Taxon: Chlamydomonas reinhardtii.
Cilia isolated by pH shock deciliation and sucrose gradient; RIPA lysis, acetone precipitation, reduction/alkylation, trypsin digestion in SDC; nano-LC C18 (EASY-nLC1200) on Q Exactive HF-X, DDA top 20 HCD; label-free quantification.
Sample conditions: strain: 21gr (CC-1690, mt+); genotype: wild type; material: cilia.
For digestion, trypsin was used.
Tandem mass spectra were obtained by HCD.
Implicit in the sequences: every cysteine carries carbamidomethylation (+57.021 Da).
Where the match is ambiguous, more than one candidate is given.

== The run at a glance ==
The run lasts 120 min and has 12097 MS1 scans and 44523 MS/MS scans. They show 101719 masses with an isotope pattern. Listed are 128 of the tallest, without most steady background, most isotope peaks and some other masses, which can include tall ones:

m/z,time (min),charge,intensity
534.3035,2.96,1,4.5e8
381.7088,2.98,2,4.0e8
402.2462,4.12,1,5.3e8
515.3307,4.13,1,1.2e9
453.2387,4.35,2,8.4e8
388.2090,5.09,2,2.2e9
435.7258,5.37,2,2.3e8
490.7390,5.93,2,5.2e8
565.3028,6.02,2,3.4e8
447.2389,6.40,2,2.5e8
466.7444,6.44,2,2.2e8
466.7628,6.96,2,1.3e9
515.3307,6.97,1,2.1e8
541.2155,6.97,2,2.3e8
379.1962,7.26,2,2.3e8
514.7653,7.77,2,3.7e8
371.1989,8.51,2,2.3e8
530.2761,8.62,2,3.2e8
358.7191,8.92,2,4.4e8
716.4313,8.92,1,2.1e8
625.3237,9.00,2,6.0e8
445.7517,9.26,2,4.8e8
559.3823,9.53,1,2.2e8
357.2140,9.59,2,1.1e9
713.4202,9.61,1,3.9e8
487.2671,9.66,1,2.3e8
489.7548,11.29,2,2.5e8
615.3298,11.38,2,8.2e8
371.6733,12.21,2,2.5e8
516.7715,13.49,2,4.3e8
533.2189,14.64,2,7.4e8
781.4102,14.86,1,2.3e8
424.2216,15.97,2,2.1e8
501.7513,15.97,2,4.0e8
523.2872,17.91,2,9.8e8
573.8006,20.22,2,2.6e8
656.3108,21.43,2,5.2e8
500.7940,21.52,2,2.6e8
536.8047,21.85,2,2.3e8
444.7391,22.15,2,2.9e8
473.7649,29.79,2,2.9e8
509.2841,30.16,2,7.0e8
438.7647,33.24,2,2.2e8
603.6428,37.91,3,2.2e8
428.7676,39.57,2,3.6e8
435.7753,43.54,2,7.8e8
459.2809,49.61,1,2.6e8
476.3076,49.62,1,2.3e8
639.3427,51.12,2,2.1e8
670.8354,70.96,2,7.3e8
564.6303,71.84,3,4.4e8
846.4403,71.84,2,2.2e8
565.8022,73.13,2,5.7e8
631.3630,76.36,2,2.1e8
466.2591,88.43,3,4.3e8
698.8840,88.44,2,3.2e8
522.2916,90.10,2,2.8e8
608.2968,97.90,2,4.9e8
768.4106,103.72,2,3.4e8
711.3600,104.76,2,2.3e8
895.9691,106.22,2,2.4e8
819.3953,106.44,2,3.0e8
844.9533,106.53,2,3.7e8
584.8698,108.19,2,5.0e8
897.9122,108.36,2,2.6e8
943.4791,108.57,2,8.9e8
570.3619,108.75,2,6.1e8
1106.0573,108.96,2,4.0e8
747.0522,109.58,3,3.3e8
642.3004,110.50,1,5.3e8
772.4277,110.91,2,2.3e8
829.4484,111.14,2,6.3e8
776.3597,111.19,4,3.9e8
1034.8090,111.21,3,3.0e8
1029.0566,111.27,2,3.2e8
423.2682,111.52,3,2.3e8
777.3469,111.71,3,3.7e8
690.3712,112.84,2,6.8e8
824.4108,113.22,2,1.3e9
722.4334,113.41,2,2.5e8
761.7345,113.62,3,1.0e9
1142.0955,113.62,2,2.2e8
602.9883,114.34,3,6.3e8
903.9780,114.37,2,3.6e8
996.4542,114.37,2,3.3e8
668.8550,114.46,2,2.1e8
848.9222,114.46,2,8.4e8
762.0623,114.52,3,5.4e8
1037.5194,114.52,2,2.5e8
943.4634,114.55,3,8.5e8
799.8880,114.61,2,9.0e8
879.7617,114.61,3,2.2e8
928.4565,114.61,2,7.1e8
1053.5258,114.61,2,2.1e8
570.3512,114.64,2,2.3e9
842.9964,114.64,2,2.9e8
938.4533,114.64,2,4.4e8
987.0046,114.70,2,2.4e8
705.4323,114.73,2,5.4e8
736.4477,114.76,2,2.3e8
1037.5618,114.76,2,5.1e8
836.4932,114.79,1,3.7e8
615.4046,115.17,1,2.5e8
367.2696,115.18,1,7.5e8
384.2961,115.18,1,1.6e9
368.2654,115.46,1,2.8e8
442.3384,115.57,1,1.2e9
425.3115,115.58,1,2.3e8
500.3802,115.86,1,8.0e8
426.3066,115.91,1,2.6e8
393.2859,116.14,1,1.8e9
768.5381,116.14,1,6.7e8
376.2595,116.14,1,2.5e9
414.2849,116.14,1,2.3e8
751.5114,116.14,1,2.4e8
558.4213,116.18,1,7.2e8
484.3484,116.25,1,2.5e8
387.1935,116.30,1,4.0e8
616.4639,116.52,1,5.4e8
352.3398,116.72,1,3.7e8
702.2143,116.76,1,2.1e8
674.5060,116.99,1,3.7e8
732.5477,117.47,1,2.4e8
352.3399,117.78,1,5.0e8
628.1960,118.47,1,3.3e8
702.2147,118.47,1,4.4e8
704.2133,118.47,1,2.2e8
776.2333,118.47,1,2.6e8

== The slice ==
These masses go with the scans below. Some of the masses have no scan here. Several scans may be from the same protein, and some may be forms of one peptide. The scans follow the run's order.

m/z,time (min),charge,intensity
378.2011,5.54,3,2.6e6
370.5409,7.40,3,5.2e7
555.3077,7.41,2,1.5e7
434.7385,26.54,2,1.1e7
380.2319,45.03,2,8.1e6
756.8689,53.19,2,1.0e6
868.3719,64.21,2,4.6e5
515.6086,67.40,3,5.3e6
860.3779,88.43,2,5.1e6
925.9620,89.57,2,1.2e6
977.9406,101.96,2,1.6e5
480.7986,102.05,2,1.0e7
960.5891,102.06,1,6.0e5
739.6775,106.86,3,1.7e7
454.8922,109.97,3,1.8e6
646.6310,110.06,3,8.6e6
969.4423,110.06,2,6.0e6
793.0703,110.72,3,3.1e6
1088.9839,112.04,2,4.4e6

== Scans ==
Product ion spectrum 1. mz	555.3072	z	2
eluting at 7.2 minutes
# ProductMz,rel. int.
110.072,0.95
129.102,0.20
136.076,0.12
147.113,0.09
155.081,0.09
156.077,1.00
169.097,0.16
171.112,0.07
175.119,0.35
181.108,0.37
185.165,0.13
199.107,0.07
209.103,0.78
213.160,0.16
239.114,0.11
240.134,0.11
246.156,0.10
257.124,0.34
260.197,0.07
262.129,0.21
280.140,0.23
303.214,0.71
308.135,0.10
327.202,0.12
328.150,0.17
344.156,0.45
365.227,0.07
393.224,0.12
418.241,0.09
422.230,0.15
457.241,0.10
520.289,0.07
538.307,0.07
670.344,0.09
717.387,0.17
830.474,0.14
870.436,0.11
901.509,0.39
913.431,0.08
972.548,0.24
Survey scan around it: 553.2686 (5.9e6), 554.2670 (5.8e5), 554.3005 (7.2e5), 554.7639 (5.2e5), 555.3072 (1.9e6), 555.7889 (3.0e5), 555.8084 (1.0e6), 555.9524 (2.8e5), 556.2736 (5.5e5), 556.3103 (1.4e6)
First choice: HAAIALDDKR, almost certain
Interpreted peaks:
imm(H) 110.072
y1 175.119
a2 181.108
b2 209.103
b3-H2O 262.129
b3 280.140
y2 303.214
internal-AAIA 327.202
a4 365.227
b4 393.224
y3 418.241
y6 717.387
y7 830.474
y8 901.509
y9 972.548

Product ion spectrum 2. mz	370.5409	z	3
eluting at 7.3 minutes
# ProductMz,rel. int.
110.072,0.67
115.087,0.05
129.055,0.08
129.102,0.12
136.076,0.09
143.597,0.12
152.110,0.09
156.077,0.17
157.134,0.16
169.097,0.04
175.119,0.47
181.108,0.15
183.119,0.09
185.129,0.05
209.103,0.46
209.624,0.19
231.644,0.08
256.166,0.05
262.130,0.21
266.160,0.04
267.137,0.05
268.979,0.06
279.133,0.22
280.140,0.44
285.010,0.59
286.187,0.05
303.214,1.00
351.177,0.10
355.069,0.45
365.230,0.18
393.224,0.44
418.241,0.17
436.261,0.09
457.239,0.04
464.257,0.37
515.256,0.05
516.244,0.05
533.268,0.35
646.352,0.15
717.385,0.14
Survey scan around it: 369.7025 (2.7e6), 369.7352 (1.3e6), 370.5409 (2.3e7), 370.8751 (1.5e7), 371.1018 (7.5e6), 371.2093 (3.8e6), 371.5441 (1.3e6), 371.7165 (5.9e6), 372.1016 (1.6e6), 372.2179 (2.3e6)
Same neutral mass as scan 1, at another charge and at about the same time. Recurring here: that scan's b2, b3, b4, y1, y2, y3 and y6.
First choice: HAAIALDDKR, almost certain
Interpreted peaks:
imm(H) 110.072
y2-NH3++ 143.597
y2++ 152.110
internal-AI-CO 157.134
y1 175.119
a2 181.108
internal-AI 185.129
b2 209.103
y3++ 209.624
internal-AAI 256.166
b3-H2O 262.130
y4++ 267.137
b3 280.140
y2-NH3 286.187
y2 303.214
a4 365.230
b4 393.224
y3 418.241
b5 464.257
y4-H2O 515.256
y4-NH3 516.244
y4 533.268
y5 646.352
y6 717.385

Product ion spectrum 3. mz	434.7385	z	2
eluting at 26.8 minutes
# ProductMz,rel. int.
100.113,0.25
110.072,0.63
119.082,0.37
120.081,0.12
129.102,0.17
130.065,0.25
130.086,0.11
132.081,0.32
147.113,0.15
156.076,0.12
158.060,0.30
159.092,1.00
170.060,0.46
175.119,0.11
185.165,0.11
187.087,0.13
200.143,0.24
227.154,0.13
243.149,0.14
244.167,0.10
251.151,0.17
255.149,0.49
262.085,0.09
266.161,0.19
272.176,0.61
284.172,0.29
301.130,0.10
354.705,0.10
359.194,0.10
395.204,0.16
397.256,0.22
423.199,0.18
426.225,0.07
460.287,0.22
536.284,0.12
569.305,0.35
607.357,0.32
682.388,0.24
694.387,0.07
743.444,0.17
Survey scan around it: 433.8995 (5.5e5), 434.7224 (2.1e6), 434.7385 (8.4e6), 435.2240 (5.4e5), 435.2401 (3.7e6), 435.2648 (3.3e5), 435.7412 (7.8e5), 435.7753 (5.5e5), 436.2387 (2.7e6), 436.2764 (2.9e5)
First choice: WLGDLHK, almost certain
Interpreted peaks:
imm(H) 110.072
y1-H2O 129.102
y1-NH3 130.086
y1 147.113
imm(W) 159.092
y2-H2O 266.161
a2 272.176
y2 284.172
y3 397.256
internal-GDLH 423.199
precursor-NH3++ 426.225
y5 569.305
y6 682.388

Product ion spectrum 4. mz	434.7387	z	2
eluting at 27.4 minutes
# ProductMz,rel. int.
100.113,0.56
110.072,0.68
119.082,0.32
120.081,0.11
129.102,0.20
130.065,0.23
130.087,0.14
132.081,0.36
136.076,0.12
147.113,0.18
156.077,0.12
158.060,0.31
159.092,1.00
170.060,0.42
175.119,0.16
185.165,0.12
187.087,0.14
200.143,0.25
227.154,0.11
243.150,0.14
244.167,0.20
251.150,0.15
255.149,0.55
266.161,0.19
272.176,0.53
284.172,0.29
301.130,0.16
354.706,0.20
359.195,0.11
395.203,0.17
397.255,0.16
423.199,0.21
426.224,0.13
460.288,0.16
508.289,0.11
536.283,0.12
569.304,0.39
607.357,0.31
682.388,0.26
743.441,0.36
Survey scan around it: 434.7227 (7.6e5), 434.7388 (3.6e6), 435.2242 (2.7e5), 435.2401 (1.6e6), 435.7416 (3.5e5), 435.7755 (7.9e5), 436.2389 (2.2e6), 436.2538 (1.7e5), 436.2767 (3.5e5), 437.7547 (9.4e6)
Same precursor as scan 3. The peaks in common include scan 3's y1, y2, y3, y5 and y6.
First choice: WLGDLHK, almost certain
Interpreted peaks:
imm(H) 110.072
y1-H2O 129.102
y1-NH3 130.087
y1 147.113
imm(W) 159.092
y2-H2O 266.161
a2 272.176
y2 284.172
y3 397.255
internal-GDLH 423.199
precursor-NH3++ 426.224
y5 569.304
y6 682.388

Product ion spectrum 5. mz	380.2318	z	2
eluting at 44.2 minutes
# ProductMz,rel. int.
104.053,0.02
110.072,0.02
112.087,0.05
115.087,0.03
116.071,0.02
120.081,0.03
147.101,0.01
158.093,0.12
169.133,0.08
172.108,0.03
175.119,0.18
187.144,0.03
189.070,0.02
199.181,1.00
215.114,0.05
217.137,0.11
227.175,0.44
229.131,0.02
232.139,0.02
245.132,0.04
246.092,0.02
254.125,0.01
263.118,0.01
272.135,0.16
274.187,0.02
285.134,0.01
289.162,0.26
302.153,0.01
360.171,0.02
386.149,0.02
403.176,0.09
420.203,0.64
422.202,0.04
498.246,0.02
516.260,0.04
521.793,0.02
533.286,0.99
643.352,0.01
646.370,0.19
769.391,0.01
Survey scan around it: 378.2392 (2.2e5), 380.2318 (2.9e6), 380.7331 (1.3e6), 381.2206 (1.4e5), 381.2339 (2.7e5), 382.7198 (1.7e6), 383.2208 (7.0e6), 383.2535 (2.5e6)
First choice: LLIMGGR, almost certain
Interpreted peaks:
imm(M) 104.053
imm(R-NH3) 112.087
y1-NH3 158.093
y1 175.119
internal-MG 189.070
a2 199.181
y2-NH3 215.114
internal-IM-CO 217.137
b2 227.175
y2 232.139
internal-IM 245.132
internal-MGG 246.092
y3-NH3 272.135
y3 289.162
internal-IMG 302.153
y4-NH3 403.176
y4 420.203
y5-NH3 516.260
y5 533.286
y6 646.370

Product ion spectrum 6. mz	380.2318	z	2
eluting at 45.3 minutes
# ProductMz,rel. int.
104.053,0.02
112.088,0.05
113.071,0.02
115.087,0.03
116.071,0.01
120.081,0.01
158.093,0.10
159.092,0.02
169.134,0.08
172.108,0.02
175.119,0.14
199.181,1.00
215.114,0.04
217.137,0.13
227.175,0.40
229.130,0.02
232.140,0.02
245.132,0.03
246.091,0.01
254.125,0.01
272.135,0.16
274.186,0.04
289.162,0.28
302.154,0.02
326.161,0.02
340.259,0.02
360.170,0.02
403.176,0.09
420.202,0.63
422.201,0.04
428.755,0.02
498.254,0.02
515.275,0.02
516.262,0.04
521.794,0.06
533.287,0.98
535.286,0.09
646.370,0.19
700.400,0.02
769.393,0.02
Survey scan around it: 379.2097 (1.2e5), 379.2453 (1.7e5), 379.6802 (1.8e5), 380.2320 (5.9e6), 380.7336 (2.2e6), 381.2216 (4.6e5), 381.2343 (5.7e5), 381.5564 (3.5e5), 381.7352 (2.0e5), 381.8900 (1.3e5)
The same precursor as scan 5. Recurring here: that scan's b2, y1, y2, y3, y4, y5 and y6.
First choice: LLIMGGR, almost certain
Interpreted peaks:
imm(M) 104.053
imm(R-NH3) 112.088
y1-NH3 158.093
y1 175.119
a2 199.181
y2-NH3 215.114
internal-IM-CO 217.137
b2 227.175
y2 232.140
internal-IM 245.132
internal-MGG 246.091
y3-NH3 272.135
y3 289.162
internal-IMG 302.154
b3 340.259
y4-NH3 403.176
y4 420.202
y5-NH3 516.262
y5 533.287
y6 646.370

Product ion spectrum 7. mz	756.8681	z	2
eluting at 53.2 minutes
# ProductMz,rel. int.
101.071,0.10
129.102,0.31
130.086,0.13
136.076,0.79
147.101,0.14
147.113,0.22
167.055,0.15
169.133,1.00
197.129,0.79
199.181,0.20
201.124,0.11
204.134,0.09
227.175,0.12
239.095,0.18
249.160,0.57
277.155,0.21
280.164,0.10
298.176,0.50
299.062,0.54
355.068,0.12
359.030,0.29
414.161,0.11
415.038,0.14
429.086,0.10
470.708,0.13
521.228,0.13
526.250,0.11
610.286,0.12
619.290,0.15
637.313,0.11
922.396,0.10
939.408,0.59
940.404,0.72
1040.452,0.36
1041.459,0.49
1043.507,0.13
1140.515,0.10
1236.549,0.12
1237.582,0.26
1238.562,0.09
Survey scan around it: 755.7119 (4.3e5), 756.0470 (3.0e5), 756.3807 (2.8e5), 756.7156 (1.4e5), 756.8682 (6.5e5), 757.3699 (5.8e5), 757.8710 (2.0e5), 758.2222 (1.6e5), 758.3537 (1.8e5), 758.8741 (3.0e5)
First choice: IYPVTPNSDTYDK, highly likely
Interpreted peaks:
y1-H2O 129.102
y1-NH3 130.086
imm(Y) 136.076
y1 147.113
a2 249.160
b2 277.155
internal-PVT-H2O 280.164
internal-PVT 298.176
internal-PNSD 414.161
y4 526.250
y8 939.408
y9 1040.452

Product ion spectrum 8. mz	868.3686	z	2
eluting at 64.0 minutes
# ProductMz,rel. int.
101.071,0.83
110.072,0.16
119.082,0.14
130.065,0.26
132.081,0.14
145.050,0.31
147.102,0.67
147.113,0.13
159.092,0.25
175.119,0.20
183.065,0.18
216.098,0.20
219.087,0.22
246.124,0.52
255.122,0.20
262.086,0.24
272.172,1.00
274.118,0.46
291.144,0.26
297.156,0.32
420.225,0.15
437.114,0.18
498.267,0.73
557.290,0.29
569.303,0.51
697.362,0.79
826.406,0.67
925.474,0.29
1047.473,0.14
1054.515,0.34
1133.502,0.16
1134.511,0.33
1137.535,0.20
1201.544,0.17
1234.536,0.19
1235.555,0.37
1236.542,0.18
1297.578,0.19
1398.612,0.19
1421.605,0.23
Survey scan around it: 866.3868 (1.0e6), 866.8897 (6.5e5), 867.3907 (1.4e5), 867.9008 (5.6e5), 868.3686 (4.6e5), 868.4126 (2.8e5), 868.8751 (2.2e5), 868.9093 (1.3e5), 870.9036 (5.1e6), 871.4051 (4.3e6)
First choice: SWTCM[+15.9949]EVEGAAPEPR, highly likely
Interpreted peaks:
imm(W) 159.092
y1 175.119
a2 246.124
internal-TC 262.086
y2 272.172
b2 274.118
internal-GAAP 297.156
internal-CM[+15.9949]E 437.114
y4 498.267
y5 569.303
y7 697.362
y8 826.406
y9 925.474
y10 1054.515
y11 1201.544
y12-CH4SO 1297.578

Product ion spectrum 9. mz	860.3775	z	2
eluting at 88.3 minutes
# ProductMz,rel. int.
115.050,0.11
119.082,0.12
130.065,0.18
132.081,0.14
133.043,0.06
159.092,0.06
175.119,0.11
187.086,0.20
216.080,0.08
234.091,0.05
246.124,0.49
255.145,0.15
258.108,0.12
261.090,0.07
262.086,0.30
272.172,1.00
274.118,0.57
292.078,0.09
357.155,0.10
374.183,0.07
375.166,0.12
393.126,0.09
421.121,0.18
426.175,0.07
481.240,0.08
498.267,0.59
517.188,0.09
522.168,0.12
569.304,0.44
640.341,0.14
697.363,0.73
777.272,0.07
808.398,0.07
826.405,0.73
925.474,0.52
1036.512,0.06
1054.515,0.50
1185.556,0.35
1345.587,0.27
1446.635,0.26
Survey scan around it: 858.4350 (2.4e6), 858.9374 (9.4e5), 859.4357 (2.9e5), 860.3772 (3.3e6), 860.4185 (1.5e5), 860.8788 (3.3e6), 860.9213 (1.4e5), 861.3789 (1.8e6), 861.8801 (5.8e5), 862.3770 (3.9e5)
Compared with scan 8, this peptide measures about 15.98 Da lighter. Shared peaks include scan 8's y1, y2, y4, y5, y7, y8, y9 and y10. Moved by the same mass: that scan's y11 to 1185.556.
First choice: SWTCMEVEGAAPEPR, almost certain
Interpreted peaks:
imm(C(cam)) 133.043
imm(W) 159.092
y1 175.119
internal-TC-CO 234.091
a2 246.124
y2-NH3 255.145
internal-EGA 258.108
internal-ME 261.090
internal-TC 262.086
y2 272.172
b2 274.118
internal-CM 292.078
b3-H2O 357.155
b3 375.166
internal-TCM 393.126
internal-CME 421.121
y4-NH3 481.240
y4 498.267
b4-H2O 517.188
internal-TCME 522.168
y5 569.304
y6 640.341
y7 697.363
b6-H2O 777.272
y8-H2O 808.398
y8 826.405
y9 925.474
y10-H2O 1036.512
y10 1054.515
y11 1185.556
y12 1345.587
y13 1446.635

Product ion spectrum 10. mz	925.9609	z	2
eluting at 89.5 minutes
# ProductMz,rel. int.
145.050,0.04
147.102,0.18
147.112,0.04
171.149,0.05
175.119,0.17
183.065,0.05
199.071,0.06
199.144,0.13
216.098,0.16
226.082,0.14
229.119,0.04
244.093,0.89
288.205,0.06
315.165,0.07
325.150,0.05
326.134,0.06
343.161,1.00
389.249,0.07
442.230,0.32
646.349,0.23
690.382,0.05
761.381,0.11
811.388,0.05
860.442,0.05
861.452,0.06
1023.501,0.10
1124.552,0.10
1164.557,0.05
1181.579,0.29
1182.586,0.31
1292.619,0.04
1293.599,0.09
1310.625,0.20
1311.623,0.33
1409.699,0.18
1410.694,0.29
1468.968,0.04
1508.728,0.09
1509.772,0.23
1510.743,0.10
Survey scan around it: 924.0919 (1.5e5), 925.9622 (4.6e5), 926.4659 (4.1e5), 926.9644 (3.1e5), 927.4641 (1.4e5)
First choice: NEVVVEGTYVDQETIR, almost certain
Interpreted peaks:
internal-VV-CO 171.149
y1 175.119
internal-VV 199.144
a2 216.098
b2-H2O 226.082
internal-EV 229.119
b2 244.093
y2 288.205
a3 315.165
b3-H2O 325.150
b3-NH3 326.134
b3 343.161
y3 389.249
b4 442.230
y5 646.349
y6 761.381
b8-NH3 811.388
y7 860.442
y7 isotope 861.452
y8 1023.501
y9 1124.552
y10-NH3 1164.557
y10 1181.579
y10 isotope 1182.586
y11-H2O 1292.619
y11-NH3 1293.599
y11 1310.625
y12 1409.699
y12 isotope 1410.694

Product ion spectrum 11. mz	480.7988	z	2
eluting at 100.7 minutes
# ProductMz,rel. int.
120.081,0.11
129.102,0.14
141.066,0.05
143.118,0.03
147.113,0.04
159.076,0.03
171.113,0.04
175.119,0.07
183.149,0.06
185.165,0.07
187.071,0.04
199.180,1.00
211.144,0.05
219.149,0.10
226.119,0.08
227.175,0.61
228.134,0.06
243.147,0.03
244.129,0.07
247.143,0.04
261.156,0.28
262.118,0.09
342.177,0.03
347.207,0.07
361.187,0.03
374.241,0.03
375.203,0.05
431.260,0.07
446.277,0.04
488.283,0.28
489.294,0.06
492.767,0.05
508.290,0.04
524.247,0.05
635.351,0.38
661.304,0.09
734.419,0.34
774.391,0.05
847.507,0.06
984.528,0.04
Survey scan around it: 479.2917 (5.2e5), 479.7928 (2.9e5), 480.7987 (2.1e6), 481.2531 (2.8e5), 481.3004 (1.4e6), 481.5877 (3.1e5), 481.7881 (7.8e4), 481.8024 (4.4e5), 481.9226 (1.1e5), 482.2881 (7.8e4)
First choice: LLVFGGLNK, almost certain
Interpreted peaks:
imm(F) 120.081
y1-H2O 129.102
internal-GL-CO 143.118
y1 147.113
internal-GL 171.113
a2 199.180
internal-VF-CO 219.149
b2 227.175
internal-LN 228.134
y2-H2O 243.147
y2-NH3 244.129
internal-VF 247.143
y2 261.156
internal-FGG 262.118
internal-GGLN 342.177
internal-VFGG 361.187
y3 374.241
internal-FGGL 375.203
y4 431.260
y5 488.283
y6 635.351
y7 734.419
y8 847.507

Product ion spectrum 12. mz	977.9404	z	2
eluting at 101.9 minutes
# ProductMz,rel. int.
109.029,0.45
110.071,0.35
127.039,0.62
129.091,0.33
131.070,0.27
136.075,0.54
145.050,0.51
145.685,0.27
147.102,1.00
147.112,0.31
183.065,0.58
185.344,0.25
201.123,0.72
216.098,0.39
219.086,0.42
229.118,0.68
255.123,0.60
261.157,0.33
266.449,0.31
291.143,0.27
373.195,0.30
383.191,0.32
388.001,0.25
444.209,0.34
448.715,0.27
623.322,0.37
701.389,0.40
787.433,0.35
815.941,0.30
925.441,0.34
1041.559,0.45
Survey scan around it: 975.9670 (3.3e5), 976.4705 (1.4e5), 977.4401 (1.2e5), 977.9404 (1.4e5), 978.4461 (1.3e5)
First choice: DLSQM[+15.9949]YQDSHMLDLNK isolated at M+1, about even / DLSQMYQDSHM[+15.9949]LDLNK isolated at M+1, less likely
The doubt is over which residue is modified.
Interpreted peaks (first sequence):
imm(H) 110.071
imm(Y) 136.075
y1 147.112
a2 201.123
b2 229.118
y2 261.157
b4 444.209

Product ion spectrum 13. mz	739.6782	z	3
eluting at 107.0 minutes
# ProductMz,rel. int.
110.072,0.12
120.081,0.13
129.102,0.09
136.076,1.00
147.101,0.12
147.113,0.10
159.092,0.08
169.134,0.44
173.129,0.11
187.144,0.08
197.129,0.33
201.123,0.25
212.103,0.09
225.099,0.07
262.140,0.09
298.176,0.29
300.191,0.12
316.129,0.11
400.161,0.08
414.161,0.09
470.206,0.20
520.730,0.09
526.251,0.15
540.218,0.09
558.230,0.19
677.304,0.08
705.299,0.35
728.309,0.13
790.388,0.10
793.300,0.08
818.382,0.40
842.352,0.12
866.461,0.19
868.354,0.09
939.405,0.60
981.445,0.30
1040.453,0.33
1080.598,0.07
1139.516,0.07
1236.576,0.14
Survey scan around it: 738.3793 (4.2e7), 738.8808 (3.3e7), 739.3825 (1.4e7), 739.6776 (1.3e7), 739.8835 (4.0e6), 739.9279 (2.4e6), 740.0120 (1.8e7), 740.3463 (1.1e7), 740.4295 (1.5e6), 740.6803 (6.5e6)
Relative to scan 7, the neutral mass is about 704.29 Da heavier. Recurring here: scan 7's y1, y4, y8 and y9. Moved by the same mass: that scan's b2 to 981.445 (b8 here).
First choice: FDHSAFIYPVTPNSDTYDK, almost certain
Interpreted peaks:
imm(H) 110.072
imm(F) 120.081
y1-H2O 129.102
imm(Y) 136.076
y1 147.113
internal-PV-CO 169.134
internal-VT-CO 173.129
internal-PV 197.129
internal-VT 201.123
internal-PN 212.103
internal-HS 225.099
y2 262.140
internal-PVT 298.176
b3 400.161
internal-PNSD 414.161
y8++ 470.206
y9++ 520.730
y4 526.251
b5-H2O 540.218
b5 558.230
a6 677.304
b6 705.299
y6 728.309
a7 790.388
b7 818.382
y7 842.352
y8 939.405
b8 981.445
y9 1040.453
y10 1139.516
y11 1236.576

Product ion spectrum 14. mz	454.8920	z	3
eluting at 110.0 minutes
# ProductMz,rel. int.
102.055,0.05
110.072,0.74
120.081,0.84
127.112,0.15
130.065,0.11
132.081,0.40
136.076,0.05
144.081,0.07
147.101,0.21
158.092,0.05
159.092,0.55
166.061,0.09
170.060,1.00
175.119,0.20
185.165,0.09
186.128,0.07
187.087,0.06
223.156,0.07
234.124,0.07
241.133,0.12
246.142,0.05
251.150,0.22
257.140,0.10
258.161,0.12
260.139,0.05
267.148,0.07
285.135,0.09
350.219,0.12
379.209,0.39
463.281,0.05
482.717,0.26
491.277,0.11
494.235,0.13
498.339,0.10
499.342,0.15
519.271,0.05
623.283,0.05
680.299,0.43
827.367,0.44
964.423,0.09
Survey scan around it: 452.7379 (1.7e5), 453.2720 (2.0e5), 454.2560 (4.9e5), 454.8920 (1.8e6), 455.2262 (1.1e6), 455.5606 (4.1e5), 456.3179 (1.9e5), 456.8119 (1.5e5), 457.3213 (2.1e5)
First choice: WVLHFGEDGFR, almost certain
Interpreted peaks:
imm(E) 102.055
imm(H) 110.072
imm(F) 120.081
y1-NH3 158.092
imm(W) 159.092
y1 175.119
internal-LH-CO 223.156
internal-LH 251.150
internal-HF-CO 257.140
a2 258.161
internal-HF 285.135
internal-VLH 350.219
y3 379.209
y8++ 482.717
y4 494.235
y5 623.283
y6 680.299
y7 827.367
y8 964.423

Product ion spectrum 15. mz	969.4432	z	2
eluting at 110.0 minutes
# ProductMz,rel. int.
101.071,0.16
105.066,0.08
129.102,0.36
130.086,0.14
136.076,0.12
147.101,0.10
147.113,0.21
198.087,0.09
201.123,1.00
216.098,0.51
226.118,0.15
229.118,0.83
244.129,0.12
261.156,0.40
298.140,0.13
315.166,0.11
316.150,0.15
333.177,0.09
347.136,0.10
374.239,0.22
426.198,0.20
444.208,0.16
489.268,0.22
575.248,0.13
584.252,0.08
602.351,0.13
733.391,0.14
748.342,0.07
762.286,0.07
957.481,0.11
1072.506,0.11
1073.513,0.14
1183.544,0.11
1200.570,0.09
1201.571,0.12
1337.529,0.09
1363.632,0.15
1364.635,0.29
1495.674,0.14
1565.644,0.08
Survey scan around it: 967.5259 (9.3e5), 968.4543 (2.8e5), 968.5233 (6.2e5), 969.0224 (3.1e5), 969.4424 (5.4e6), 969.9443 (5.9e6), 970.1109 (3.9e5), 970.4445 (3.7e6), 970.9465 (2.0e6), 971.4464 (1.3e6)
First choice: DLSQMYQDSHMLDLNK, almost certain
Interpreted peaks:
imm(Q) 101.071
y1-H2O 129.102
y1-NH3 130.086
imm(Y) 136.076
y1 147.113
internal-SQ-H2O 198.087
a2 201.123
internal-SQ 216.098
b2 229.118
y2-NH3 244.129
y2 261.156
b3-H2O 298.140
b3 316.150
internal-SQM 347.136
y3 374.239
b4-H2O 426.198
b4 444.208
y4 489.268
b5 575.248
y5 602.351
y6 733.391
y8 957.481
y9 1072.506
y9 isotope 1073.513
y10-NH3 1183.544
y10 1200.570
y10 isotope 1201.571
y11 1363.632

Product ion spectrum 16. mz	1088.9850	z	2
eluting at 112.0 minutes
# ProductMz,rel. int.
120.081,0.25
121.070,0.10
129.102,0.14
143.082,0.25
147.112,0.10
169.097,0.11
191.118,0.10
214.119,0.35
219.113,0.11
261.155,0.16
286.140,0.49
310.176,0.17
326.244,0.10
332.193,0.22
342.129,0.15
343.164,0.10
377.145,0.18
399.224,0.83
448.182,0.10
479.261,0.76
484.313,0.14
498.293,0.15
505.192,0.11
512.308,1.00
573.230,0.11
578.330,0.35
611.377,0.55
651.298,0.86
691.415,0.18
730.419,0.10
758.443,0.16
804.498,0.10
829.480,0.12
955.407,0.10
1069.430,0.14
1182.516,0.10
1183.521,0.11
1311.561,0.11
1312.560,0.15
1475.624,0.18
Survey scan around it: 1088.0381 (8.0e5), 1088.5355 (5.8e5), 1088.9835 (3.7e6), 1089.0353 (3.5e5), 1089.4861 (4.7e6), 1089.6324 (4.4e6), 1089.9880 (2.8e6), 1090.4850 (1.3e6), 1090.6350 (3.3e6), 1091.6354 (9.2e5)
First choice: AAAFNDLYELDTSDPDEYK, highly likely
Interpreted peaks:
imm(F) 120.081
y1-H2O 129.102
b2 143.082
y1 147.112
b3 214.119
y2 310.176
internal-PDE 342.129
internal-NDL 343.164
internal-FND 377.145
internal-AFND 448.182
internal-PDEY 505.192
b6-NH3 573.230
y5 651.298
y9 1069.430
y10 1182.516
y10 isotope 1183.521
y11 1311.561
y11 isotope 1312.560

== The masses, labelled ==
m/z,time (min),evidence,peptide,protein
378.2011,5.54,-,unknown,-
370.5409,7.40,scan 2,HAAIALDDKR,ODA11
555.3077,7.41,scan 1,HAAIALDDKR,ODA11
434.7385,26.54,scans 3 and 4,WLGDLHK,ODA11
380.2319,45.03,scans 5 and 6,LLIMGGR,ODA11
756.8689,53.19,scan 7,IYPVTPNSDTYDK,ODA11
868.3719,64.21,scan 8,SWTCM[+15.9949]EVEGAAPEPR,ODA11
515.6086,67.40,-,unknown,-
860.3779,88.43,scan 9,SWTCMEVEGAAPEPR,ODA11
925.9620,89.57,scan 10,NEVVVEGTYVDQETIR,ODA11
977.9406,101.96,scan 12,DLSQM[+15.9949]YQDSHMLDLNK isolated at M+1 (only a guess),"ODA11, if the peptide is right"
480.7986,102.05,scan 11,LLVFGGLNK,ODA11
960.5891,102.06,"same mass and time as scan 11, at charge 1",LLVFGGLNK,ODA11
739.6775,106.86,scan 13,FDHSAFIYPVTPNSDTYDK,ODA11
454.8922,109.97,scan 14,WVLHFGEDGFR,ODA11
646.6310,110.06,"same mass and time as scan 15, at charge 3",DLSQMYQDSHMLDLNK,ODA11
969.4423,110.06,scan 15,DLSQMYQDSHMLDLNK,ODA11
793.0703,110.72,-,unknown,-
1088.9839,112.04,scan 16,AAAFNDLYELDTSDPDEYK,ODA11

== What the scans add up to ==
- Scans 1, 2, 3, 4, 5, 6, 7, 8, 9, 10, 11, 13, 14, 15 and 16: 11 peptides of Dynein alpha chain, flagellar outer arm (ODA11, Q39610). These scans cover residues 43-61, 77-95, 111-125, 154-164, 181-222, 318-324 and 375-390 of its 4499 residues. Scan 12 may belong here too.